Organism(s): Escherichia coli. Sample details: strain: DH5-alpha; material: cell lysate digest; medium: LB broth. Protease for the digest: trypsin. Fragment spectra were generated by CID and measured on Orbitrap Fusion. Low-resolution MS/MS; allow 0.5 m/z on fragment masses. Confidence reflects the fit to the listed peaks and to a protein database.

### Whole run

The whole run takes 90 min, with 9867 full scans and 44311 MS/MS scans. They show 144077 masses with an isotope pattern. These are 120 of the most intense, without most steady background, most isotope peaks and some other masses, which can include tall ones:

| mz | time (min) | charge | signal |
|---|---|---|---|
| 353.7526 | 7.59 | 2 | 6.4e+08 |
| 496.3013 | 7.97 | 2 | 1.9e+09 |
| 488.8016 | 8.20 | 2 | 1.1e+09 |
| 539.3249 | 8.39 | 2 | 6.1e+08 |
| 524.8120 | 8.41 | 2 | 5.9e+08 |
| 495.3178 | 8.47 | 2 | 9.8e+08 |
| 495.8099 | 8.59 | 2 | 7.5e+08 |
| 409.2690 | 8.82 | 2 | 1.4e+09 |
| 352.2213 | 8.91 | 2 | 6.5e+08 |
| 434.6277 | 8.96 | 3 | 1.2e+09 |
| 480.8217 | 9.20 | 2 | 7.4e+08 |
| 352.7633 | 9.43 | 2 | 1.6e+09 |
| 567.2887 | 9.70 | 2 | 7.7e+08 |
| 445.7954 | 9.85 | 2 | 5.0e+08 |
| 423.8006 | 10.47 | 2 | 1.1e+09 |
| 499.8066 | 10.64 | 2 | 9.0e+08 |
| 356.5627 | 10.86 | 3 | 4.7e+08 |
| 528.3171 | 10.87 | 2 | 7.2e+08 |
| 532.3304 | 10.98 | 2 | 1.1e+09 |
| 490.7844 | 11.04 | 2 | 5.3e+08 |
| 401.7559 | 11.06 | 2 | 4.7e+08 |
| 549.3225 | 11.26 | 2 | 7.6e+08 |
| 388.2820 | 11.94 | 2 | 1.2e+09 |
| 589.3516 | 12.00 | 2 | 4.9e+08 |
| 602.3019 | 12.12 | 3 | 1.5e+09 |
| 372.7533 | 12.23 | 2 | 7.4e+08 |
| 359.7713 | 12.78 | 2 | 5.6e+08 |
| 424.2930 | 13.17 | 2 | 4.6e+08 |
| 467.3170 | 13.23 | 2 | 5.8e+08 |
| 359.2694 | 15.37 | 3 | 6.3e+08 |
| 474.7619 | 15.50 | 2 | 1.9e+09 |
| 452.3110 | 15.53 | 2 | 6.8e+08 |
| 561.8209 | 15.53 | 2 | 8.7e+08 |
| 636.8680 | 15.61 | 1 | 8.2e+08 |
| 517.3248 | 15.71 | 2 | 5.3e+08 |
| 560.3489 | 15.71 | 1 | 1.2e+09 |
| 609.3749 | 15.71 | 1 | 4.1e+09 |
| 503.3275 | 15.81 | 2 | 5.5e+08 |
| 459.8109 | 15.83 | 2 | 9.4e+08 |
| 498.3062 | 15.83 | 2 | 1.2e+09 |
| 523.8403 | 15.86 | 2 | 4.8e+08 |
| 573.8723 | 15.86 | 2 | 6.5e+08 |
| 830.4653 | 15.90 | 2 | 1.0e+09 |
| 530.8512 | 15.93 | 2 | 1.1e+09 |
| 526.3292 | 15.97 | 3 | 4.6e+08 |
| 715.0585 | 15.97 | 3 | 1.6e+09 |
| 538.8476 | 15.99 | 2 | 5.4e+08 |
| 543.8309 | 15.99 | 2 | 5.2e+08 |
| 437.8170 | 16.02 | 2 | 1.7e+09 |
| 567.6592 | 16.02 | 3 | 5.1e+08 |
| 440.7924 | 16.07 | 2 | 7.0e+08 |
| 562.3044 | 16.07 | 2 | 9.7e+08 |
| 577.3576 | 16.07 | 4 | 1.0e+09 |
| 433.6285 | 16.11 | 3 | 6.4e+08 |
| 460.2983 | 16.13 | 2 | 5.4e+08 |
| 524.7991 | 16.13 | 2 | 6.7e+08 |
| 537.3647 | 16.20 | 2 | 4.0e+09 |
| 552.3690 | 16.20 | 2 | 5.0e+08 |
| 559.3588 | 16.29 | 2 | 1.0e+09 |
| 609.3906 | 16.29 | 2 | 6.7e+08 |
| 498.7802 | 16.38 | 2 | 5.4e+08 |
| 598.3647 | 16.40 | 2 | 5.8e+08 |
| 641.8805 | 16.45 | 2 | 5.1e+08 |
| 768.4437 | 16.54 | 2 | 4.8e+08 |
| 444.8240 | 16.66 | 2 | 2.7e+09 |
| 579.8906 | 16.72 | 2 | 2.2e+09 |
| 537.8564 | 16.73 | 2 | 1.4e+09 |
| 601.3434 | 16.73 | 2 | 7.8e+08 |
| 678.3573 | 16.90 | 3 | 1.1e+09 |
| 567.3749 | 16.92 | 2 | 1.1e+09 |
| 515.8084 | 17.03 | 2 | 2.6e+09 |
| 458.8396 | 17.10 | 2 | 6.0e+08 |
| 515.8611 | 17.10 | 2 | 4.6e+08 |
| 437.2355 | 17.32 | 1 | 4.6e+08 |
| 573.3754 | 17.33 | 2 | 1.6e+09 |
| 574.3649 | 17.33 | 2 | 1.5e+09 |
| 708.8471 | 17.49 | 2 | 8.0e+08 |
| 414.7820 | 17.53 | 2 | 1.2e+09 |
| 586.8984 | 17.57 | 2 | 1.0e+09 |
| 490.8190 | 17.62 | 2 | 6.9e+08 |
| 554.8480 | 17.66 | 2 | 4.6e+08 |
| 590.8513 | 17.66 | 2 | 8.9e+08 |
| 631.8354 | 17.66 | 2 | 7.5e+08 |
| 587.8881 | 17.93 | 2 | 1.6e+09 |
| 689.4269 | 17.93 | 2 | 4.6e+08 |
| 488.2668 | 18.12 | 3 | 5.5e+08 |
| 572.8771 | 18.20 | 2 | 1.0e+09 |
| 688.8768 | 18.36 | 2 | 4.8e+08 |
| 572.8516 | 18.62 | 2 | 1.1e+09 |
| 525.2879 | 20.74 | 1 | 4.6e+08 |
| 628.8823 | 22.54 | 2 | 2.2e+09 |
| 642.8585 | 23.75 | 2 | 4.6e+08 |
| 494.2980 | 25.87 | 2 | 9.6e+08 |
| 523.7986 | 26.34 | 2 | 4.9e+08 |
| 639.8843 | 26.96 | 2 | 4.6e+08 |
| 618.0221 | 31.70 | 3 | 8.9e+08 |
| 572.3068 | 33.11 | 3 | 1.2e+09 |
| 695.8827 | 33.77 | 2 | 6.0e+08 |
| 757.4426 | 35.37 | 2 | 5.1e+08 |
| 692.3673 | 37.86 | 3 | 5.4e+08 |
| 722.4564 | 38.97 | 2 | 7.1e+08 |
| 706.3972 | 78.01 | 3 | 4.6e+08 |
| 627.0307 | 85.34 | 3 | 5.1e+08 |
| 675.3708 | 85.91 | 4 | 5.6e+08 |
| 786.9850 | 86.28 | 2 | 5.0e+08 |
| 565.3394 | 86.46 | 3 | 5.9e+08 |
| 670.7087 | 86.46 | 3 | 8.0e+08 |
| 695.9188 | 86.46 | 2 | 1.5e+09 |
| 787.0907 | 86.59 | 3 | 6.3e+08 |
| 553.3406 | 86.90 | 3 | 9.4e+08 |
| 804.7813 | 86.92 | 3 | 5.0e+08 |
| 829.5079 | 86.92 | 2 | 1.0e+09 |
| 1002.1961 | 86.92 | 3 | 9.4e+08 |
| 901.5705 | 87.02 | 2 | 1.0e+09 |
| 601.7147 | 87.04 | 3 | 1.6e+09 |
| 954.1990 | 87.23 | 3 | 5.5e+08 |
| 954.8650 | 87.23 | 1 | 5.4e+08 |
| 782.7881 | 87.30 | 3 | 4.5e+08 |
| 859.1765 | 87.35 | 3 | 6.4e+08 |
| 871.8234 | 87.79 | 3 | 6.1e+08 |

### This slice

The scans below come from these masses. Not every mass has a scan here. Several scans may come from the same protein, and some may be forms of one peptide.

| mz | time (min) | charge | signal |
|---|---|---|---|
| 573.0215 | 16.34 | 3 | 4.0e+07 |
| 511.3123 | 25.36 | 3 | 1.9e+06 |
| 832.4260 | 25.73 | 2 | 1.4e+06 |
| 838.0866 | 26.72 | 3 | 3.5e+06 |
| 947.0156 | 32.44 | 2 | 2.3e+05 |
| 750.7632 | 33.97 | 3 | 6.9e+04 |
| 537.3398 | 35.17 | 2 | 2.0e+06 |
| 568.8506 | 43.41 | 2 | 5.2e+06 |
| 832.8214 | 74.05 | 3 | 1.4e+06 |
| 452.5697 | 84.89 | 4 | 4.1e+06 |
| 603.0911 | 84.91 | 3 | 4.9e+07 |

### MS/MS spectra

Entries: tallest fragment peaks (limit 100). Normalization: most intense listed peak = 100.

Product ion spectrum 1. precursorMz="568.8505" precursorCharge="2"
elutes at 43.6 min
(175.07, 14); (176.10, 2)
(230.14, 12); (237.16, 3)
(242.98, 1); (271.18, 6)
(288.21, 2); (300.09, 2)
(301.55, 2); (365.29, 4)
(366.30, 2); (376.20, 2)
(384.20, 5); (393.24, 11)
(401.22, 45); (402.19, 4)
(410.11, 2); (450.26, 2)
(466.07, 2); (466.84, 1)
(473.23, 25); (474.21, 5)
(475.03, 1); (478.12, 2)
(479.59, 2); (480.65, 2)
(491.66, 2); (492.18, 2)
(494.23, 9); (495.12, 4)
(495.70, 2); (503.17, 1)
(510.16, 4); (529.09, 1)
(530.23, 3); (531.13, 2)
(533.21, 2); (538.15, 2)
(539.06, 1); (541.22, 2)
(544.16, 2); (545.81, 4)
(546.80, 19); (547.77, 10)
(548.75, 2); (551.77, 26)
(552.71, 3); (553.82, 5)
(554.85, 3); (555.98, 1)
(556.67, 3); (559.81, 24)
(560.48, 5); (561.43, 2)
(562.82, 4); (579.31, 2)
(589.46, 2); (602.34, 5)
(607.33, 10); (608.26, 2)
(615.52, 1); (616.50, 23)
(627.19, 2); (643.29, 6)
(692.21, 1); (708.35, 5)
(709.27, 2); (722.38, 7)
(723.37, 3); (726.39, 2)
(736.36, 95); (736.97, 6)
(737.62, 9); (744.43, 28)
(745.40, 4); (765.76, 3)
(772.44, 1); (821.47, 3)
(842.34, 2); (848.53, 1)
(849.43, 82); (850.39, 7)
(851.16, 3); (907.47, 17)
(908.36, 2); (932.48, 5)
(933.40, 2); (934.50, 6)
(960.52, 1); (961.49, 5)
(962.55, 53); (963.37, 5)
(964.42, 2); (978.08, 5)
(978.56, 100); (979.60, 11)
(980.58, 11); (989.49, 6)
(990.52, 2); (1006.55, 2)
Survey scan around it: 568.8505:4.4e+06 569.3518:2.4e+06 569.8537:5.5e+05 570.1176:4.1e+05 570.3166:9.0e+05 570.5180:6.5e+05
Likeliest peptide: [TMT6plex]-YTLELLR (high)
From: Anaerobic glycerol-3-phosphate dehydrogenase subunit C (glpC, P0A997)
Peak identities: 175.07 [y1]; 401.22 [y3]; 530.23 [y4]; 643.29 [y5]; 744.43 [y6]; 393.24 [b1]; 494.23 [b2]; 607.33 [b3]; 736.36 [b4]; 849.43 [b5]; 962.55 [b6]; 271.18 [y2-17]; 384.20 [y3-17]; 365.29 [a1]; 579.31 [a3]; 708.35 [a4]; 821.47 [a5]; 934.50 [a6]; 559.81 [parent-18^2]; 402.19 [y3+i]; 495.12 [b2+i]; 608.26 [b3+i]; 745.40 [y6+i]; 850.39 [b5+i]; 963.37 [b6+i]

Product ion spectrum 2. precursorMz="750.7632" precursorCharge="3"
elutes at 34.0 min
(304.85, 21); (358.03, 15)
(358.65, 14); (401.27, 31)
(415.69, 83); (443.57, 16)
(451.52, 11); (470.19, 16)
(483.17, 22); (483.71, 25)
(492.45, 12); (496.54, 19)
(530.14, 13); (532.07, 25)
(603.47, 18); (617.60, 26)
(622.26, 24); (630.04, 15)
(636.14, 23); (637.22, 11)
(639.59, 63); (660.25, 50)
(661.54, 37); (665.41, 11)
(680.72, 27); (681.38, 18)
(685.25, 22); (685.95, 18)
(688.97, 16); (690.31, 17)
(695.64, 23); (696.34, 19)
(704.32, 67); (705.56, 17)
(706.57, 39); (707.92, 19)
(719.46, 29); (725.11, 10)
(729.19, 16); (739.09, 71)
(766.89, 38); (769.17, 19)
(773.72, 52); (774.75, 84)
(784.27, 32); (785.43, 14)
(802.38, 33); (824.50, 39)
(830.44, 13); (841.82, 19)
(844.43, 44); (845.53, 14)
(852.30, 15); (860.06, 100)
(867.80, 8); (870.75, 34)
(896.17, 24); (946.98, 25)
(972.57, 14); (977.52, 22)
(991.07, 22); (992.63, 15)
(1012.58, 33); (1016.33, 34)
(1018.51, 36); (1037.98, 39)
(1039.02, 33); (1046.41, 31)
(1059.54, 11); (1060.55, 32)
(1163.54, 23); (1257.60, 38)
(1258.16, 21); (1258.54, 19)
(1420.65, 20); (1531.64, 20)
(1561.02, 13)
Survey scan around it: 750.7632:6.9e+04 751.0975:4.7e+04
Likeliest peptide: [TMT6plex]-K[TMT6plex]ENYPTSQAIGAPLFR (high)
From: Anaerobic glycerol-3-phosphate dehydrogenase subunit C (glpC, P0A997)
Peak identities: 532.07 [y4]; 603.47 [y5]; 660.25 [y6]; 844.43 [y8]; 972.57 [y9]; 1059.54 [y10]; 530.14 [y10^2]; 1257.60 [y12]; 1420.65 [y13]; 358.65 [b2^2]; 830.44 [b3]; 415.69 [b3^2]; 704.32 [b8^2]; 739.09 [b9^2]; 824.50 [b11^2]; 860.06 [b12^2]; 802.38 [a3]; 845.53 [y8+i]

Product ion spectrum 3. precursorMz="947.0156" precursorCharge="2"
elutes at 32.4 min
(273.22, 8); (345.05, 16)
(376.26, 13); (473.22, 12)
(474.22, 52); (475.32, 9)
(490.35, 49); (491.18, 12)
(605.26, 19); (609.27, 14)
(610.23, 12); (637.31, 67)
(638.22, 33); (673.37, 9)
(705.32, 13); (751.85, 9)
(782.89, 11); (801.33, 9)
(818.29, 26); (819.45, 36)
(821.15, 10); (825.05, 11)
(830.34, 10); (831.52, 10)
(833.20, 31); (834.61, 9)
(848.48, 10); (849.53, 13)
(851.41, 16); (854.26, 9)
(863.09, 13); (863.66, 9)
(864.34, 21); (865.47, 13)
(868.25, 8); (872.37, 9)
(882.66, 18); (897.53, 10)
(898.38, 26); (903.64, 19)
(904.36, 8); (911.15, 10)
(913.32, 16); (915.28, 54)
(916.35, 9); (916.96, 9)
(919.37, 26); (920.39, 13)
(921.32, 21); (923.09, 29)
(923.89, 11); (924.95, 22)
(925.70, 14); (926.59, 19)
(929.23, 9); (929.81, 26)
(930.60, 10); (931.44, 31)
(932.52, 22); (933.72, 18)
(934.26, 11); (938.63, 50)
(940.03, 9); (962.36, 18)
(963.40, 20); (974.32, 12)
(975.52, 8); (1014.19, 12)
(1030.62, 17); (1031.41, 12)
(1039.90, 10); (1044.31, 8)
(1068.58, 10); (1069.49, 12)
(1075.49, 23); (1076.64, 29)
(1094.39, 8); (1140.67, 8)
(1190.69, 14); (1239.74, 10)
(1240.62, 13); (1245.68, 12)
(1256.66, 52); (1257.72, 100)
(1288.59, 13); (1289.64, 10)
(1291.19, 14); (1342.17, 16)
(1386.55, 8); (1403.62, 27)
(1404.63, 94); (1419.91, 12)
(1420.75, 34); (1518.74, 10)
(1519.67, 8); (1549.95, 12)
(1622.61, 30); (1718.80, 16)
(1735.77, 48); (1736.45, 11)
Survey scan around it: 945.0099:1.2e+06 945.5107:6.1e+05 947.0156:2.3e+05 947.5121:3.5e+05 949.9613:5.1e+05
Likeliest peptide: [TMT6plex]-DEYPEVLNVDNK[TMT6plex] (high)
From: Anaerobic glycerol-3-phosphate dehydrogenase subunit C (glpC, P0A997)
Peak identities: 376.26 [y1]; 490.35 [y2]; 605.26 [y3]; 818.29 [y5]; 931.44 [y6]; 1030.62 [y7]; 1256.66 [y9]; 345.05 [b1]; 474.22 [b2]; 637.31 [b3]; 962.36 [b6]; 1075.49 [b7]; 1288.59 [b9]; 1403.62 [b10]; 473.22 [y2-17]; 1386.55 [b10-17]; 609.27 [a3]; 475.32 [b2+i]; 491.18 [y2+i]; 638.22 [b3+i]; 932.52 [y6+i]; 1289.64 [b9+i]

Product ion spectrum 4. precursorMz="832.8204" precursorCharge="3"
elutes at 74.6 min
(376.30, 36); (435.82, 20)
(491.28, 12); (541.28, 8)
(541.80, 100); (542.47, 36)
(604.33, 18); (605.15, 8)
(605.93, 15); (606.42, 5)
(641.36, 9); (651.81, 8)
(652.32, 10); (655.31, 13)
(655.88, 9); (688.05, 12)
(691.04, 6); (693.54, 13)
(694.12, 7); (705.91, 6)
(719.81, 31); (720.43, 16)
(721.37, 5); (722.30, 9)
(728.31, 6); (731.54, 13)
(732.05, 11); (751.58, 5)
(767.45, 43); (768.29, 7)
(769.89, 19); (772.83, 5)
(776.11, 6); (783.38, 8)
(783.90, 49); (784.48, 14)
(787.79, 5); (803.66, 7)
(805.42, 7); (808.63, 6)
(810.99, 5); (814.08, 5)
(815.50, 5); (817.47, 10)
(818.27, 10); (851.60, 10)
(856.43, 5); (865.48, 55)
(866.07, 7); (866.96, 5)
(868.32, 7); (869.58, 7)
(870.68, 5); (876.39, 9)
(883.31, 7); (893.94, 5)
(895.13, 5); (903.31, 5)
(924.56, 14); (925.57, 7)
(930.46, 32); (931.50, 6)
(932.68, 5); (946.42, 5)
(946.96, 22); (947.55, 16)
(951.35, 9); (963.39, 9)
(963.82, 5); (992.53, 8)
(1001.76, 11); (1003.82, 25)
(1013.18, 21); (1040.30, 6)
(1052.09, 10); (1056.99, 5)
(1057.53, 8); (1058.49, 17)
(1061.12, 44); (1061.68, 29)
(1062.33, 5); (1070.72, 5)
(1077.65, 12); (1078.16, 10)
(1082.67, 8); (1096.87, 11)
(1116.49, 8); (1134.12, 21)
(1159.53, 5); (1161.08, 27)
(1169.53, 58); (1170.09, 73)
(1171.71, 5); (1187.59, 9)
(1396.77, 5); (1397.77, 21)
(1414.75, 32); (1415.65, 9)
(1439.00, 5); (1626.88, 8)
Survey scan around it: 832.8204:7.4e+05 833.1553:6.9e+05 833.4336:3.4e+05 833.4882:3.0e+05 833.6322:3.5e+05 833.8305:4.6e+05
Likeliest peptide: [TMT6plex]-LGIK[TMT6plex]PDQVEQYYIDK[TMT6plex] (high)
From: Sorbitol-6-phosphate 2-dehydrogenase (srlD, P05707)
Peak identities: 376.30 [y1]; 491.28 [y2]; 604.33 [y3]; 767.45 [y4]; 930.46 [y5]; 1058.49 [y6]; 1187.59 [y7]; 1414.75 [y9]; 1626.88 [y11]; 814.08 [y11^2]; 992.53 [y12^2]; 1077.65 [y14^2]; 435.82 [b4^2]; 1082.67 [b6]; 541.80 [b6^2]; 605.93 [b7^2]; 655.31 [b8^2]; 719.81 [b9^2]; 783.90 [b10^2]; 865.48 [b11^2]; 946.96 [b12^2]; 1003.82 [b13^2]; 1061.12 [b14^2]; 856.43 [b11-18^2]; 1052.09 [b14-18^2]; 605.15 [y3+i]; 768.29 [y4+i]; 931.50 [y5+i]; 1415.65 [y9+i]

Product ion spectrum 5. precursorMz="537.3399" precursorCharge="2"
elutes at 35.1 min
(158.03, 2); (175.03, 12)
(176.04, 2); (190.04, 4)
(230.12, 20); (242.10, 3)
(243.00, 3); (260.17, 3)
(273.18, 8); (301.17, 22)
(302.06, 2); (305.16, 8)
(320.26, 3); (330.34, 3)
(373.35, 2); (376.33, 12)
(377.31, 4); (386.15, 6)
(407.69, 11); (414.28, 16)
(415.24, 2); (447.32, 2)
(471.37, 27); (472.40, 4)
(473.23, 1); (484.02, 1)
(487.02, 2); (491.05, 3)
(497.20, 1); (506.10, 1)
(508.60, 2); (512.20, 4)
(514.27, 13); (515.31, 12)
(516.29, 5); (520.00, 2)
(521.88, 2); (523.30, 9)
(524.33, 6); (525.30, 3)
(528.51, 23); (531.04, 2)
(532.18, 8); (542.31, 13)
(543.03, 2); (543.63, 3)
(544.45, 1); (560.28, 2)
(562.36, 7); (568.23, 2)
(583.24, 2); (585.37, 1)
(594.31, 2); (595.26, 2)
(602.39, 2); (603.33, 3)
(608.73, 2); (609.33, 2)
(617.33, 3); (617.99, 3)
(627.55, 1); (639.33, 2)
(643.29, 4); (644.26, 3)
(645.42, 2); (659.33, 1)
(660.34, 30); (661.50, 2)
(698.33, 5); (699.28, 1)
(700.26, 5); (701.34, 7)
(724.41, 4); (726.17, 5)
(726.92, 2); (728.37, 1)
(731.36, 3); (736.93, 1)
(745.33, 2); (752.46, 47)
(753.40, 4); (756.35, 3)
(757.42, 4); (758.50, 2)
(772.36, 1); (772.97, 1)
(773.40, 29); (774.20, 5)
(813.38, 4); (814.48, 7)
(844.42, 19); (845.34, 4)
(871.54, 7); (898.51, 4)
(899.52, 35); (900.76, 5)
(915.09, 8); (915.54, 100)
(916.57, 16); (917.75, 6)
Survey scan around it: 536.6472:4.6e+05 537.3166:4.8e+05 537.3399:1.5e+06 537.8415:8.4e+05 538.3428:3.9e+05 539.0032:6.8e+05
Likeliest peptide: [TMT6plex]-AIGAPLFR (high)
From: Anaerobic glycerol-3-phosphate dehydrogenase subunit C (glpC, P0A997)
Peak identities: 175.03 [y1]; 603.33 [y5]; 660.34 [y6]; 773.40 [y7]; 301.17 [b1]; 414.28 [b2]; 471.37 [b3]; 542.31 [b4]; 752.46 [b6]; 899.52 [b7]; 305.16 [y2-17]; 643.29 [y6-17]; 756.35 [y7-17]; 273.18 [a1]; 724.41 [a6]; 871.54 [a7]; 514.27 [y4-18 or a4]; 528.51 [parent-18^2]; 415.24 [b2+i]; 472.40 [b3+i]; 661.50 [y6+i]; 753.40 [b6+i]

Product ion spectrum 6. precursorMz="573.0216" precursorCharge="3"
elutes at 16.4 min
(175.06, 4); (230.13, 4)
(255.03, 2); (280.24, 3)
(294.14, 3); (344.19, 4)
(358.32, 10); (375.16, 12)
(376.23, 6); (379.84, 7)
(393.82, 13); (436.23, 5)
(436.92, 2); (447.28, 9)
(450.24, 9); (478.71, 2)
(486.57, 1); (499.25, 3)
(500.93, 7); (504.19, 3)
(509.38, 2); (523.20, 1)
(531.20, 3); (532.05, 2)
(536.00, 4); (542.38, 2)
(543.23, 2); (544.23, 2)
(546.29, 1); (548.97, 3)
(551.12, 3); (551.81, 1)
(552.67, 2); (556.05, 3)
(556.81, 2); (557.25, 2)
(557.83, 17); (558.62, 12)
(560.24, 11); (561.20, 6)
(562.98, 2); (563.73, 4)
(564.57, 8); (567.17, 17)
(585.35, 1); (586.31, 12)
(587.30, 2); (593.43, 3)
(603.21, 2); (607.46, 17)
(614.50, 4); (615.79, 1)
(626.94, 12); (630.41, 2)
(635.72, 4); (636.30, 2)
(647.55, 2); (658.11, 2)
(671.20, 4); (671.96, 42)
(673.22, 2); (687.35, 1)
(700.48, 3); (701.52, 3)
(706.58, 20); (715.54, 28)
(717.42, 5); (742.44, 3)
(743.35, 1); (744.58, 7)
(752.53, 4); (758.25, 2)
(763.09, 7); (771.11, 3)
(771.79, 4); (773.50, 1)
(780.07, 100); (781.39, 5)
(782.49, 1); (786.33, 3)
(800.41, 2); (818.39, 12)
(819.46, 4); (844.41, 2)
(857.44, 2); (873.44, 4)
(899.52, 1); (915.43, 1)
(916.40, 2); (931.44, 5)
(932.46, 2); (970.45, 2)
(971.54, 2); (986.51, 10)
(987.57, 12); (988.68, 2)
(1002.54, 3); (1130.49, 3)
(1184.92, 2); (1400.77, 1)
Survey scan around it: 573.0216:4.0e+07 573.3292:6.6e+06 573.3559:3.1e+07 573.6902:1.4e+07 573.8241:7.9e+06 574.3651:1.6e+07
Likeliest peptide: [TMT6plex]-K[TMT6plex]QAITNVESIR (high)
From: Anaerobic glycerol-3-phosphate dehydrogenase subunit C (glpC, P0A997)
Peak identities: 175.06 [y1]; 375.16 [y3]; 504.19 [y4]; 603.21 [y5]; 717.42 [y6]; 818.39 [y7]; 931.44 [y8]; 1002.54 [y9]; 1130.49 [y10]; 358.32 [b2^2]; 786.33 [b3]; 393.82 [b3^2]; 450.24 [b4^2]; 500.93 [b5^2]; 557.83 [b6^2]; 607.46 [b7^2]; 671.96 [b8^2]; 586.31 [y5-17]; 800.41 [y7-18]; 706.58 [b9-18^2]; 715.54 [b2 or b9^2]; 567.17 [parent-18^3]; 819.46 [y7+i]; 932.46 [y8+i]

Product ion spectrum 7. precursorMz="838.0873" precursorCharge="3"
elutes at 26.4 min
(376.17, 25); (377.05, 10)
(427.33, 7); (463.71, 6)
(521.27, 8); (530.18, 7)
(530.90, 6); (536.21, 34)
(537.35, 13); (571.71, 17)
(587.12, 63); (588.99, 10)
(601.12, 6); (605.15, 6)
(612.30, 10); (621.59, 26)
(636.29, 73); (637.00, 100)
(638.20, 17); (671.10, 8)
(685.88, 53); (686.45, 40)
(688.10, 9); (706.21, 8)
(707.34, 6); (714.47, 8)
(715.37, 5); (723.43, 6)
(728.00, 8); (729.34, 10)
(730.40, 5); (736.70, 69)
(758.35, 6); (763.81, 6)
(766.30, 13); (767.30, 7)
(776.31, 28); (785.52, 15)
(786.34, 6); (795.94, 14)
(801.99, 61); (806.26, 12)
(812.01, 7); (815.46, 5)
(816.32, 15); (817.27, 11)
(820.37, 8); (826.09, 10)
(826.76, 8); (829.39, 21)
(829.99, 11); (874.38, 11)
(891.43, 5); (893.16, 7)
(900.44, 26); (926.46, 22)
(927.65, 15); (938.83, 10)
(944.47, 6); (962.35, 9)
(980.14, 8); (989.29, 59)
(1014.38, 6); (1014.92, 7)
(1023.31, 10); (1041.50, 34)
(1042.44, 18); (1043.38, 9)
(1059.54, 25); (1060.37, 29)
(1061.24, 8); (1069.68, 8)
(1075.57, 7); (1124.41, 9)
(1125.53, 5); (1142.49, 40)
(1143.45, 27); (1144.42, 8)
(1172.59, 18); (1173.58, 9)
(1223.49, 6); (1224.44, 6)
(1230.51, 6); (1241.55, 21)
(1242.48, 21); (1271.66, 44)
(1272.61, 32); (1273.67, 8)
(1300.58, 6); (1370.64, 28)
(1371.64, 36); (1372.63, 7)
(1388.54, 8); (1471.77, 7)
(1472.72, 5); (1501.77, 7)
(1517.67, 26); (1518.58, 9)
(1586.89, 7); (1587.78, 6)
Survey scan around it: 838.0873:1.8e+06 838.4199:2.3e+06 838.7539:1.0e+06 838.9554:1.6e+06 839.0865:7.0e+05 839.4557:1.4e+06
Likeliest peptide: [TMT6plex]-QIEESGADLVVTDC[Carbamidomethyl]ETC[Carbamidomethyl]K[TMT6plex] (high)
From: Anaerobic glycerol-3-phosphate dehydrogenase subunit C (glpC, P0A997)
Peak identities: 376.17 [y1]; 536.21 [y2]; 766.30 [y4]; 926.46 [y5]; 463.71 [y5^2]; 1041.50 [y6]; 1142.49 [y7]; 571.71 [y7^2]; 1241.55 [y8]; 820.37 [y12^2]; 729.34 [b4]; 816.32 [b5]; 944.47 [b7]; 1059.54 [b8]; 1172.59 [b9]; 587.12 [b9^2]; 1271.66 [b10]; 636.29 [b10^2]; 1370.64 [b11]; 685.88 [b11^2]; 1471.77 [b12]; 736.70 [b12^2]; 1586.89 [b13]; 874.38 [b14^2]; 938.83 [b15^2]; 989.29 [b16^2]; 1124.41 [y7-18]; 1223.49 [y8-18]; 980.14 [b16-18^2]; 537.35 [y2+i]; 730.40 [b4+i]; 767.30 [y4+i]; 927.65 [y5+i]; 1143.45 [y7+i]; 1173.58 [b9+i]; 1242.48 [y8+i]; 1272.61 [b10+i]; 1472.72 [b12+i]; 1587.78 [b13+i]

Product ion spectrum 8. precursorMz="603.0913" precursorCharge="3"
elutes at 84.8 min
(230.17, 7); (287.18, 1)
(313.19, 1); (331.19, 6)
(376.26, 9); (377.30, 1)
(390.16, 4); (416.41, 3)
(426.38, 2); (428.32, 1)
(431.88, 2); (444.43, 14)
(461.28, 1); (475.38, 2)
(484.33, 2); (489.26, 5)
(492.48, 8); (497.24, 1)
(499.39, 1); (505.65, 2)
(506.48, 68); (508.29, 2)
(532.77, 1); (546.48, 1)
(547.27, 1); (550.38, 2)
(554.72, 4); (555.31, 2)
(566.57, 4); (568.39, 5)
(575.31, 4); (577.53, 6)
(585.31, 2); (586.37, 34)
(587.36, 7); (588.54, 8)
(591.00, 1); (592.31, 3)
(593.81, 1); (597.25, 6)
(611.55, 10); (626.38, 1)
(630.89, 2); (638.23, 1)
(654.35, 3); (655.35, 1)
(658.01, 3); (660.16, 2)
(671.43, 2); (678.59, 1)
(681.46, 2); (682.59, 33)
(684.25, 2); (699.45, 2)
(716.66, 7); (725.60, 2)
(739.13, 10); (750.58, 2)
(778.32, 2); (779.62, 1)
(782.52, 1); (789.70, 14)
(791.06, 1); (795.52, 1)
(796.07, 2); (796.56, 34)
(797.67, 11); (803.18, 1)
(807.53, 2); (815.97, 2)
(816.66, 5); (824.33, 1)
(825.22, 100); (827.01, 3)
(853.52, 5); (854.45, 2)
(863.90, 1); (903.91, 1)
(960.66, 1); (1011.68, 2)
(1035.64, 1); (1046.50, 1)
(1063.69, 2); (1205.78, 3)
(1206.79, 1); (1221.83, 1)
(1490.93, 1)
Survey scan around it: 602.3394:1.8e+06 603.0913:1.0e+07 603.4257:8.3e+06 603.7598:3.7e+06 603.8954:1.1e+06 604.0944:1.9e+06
Likeliest peptide: [TMT6plex]-TLPLK[TMT6plex]PLPLK[TMT6plex] (high)
From: Anaerobic glycerol-3-phosphate dehydrogenase subunit C (glpC, P0A997)
Peak identities: 376.26 [y1]; 489.26 [y2]; 586.37 [y3]; 699.45 [y4]; 796.56 [y5]; 577.53 [y6^2]; 682.59 [y8^2]; 739.13 [y9^2]; 331.19 [b1]; 444.43 [b2]; 654.35 [b4]; 1011.68 [b5]; 506.48 [b5^2]; 554.72 [b6^2]; 1221.83 [b7]; 611.55 [b7^2]; 716.66 [b9^2]; 416.41 [a2]; 597.25 [parent-18^3]; 377.30 [y1+i]; 587.36 [y3+i]; 655.35 [b4+i]; 797.67 [y5+i]

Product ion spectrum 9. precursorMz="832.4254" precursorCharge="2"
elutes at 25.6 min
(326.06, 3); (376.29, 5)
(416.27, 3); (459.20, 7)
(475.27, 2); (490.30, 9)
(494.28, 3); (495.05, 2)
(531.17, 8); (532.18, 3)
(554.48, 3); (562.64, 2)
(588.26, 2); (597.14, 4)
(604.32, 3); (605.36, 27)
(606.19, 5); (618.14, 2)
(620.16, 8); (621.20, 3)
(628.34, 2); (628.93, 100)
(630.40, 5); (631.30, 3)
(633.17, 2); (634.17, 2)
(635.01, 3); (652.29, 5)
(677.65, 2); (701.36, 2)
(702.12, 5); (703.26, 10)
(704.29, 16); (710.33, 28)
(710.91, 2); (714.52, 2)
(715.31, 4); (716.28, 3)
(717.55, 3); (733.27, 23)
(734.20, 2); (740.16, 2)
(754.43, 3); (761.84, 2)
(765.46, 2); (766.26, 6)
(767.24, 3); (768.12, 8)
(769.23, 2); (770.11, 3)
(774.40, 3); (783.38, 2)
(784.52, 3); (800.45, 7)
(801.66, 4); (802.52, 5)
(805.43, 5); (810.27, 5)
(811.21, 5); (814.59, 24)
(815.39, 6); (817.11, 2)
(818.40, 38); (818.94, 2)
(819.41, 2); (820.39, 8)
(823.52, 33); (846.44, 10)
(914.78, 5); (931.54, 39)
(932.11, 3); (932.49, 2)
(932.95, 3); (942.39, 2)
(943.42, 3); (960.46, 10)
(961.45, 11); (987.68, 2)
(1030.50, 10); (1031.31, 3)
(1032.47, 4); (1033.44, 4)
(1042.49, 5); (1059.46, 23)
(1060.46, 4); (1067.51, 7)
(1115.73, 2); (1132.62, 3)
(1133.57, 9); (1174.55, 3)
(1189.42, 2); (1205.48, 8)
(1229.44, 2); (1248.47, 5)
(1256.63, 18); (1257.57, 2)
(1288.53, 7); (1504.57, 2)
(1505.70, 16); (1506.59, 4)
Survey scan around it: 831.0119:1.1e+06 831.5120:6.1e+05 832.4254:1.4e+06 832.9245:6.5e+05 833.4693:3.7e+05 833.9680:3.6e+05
Against scan 3, the neutral mass is about 229.18 Da lighter. The peaks in common include that scan's y1, y2, y3, y5, y6, y7 and y9. Shifted by that mass: scan 3's b6 to 733.27, b7 to 846.44, b9 to 1059.46, b10 to 1174.55.
Likeliest peptide: DEYPEVLNVDNK[TMT6plex] (high)
From: Anaerobic glycerol-3-phosphate dehydrogenase subunit C (glpC, P0A997)
Peak identities: 376.29 [y1]; 490.30 [y2]; 605.36 [y3]; 704.29 [y4]; 818.40 [y5]; 931.54 [y6]; 1030.50 [y7]; 1256.63 [y9]; 628.93 [y9^2]; 710.33 [y10^2]; 733.27 [b6]; 846.44 [b7]; 960.46 [b8]; 1059.46 [b9]; 1174.55 [b10]; 1288.53 [b11]; 588.26 [y3-17]; 800.45 [y5-18]; 715.31 [b6-18]; 942.39 [b8-18]; 943.42 [b8-17]; 1042.49 [b9-17]; 823.52 [parent-18^2]; 734.20 [b6+i]; 1031.31 [y7+i]; 1060.46 [b9+i]; 1257.57 [y9+i]

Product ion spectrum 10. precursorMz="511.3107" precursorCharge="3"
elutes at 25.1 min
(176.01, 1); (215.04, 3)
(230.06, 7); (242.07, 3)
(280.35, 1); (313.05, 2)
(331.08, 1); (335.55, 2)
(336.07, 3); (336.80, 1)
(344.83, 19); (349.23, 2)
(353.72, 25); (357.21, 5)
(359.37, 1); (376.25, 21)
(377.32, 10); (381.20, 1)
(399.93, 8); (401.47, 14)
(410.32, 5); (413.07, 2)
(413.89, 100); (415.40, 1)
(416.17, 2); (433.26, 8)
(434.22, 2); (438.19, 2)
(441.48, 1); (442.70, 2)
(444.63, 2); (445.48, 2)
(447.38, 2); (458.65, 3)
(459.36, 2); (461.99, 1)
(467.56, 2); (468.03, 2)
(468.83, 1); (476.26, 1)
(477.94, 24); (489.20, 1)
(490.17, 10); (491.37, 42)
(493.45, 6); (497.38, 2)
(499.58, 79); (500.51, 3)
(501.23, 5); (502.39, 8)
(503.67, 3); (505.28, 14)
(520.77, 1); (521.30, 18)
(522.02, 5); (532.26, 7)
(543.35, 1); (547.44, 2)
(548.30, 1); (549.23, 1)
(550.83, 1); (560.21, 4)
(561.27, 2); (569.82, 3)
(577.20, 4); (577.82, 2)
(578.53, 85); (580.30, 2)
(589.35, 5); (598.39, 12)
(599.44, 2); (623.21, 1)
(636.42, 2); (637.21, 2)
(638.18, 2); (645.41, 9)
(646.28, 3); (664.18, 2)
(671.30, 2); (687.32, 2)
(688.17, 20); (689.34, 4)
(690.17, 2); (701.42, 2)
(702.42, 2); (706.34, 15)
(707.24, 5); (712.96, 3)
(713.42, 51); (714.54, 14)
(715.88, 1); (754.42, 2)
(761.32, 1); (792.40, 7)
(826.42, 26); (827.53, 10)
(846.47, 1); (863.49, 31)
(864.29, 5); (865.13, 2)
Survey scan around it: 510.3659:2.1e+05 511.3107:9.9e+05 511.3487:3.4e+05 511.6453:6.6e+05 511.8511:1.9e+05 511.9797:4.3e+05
Likeliest peptide: [TMT6plex]-VAVVDIQSDK[TMT6plex] (high)
From: Sorbitol-6-phosphate 2-dehydrogenase (srlD, P05707)
Peak identities: 376.25 [y1]; 491.37 [y2]; 706.34 [y4]; 353.72 [y4^2]; 410.32 [y5^2]; 499.58 [b3]; 598.39 [b4]; 713.42 [b5]; 357.21 [b5^2]; 826.42 [b6]; 413.89 [b6^2]; 477.94 [b7^2]; 521.30 [b8^2]; 401.47 [y5-18^2]; 578.53 [y3 or b9^2]; 505.28 [parent-18^3]; 500.51 [b3+i]; 599.44 [b4+i]; 707.24 [y4+i]; 714.54 [b5+i]; 827.53 [b6+i]

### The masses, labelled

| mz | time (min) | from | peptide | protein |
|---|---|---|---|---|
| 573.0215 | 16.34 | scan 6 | [TMT6plex]-K[TMT6plex]QAITNVESIR | glpC |
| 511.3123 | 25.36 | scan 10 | [TMT6plex]-VAVVDIQSDK[TMT6plex] | srlD |
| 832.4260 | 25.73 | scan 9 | DEYPEVLNVDNK[TMT6plex] | glpC |
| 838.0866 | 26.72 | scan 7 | [TMT6plex]-QIEESGADLVVTDC[Carbamidomethyl]ETC[Carbamidomethyl]K[TMT6plex] | glpC |
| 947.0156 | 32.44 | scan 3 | [TMT6plex]-DEYPEVLNVDNK[TMT6plex] | glpC |
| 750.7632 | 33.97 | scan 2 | [TMT6plex]-K[TMT6plex]ENYPTSQAIGAPLFR | glpC |
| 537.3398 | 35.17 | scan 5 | [TMT6plex]-AIGAPLFR | glpC |
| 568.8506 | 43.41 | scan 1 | [TMT6plex]-YTLELLR | glpC |
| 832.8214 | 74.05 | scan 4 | [TMT6plex]-LGIK[TMT6plex]PDQVEQYYIDK[TMT6plex] | srlD |
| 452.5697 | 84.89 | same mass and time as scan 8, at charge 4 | [TMT6plex]-TLPLK[TMT6plex]PLPLK[TMT6plex] | glpC |
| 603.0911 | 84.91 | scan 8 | [TMT6plex]-TLPLK[TMT6plex]PLPLK[TMT6plex] | glpC |

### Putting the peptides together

- Scans 1, 2, 3, 5, 6, 7, 8 and 9: 7 peptides of Anaerobic glycerol-3-phosphate dehydrogenase subunit C (glpC, P0A997). These scans cover residues 217-227, 250-261, 283-292, 309-315 and 340-373 of its 396 residues.
- Scans 4 and 10: 2 peptides of Sorbitol-6-phosphate 2-dehydrogenase (srlD, P05707). These scans cover residues 29-38 and 204-218 of its 259 residues.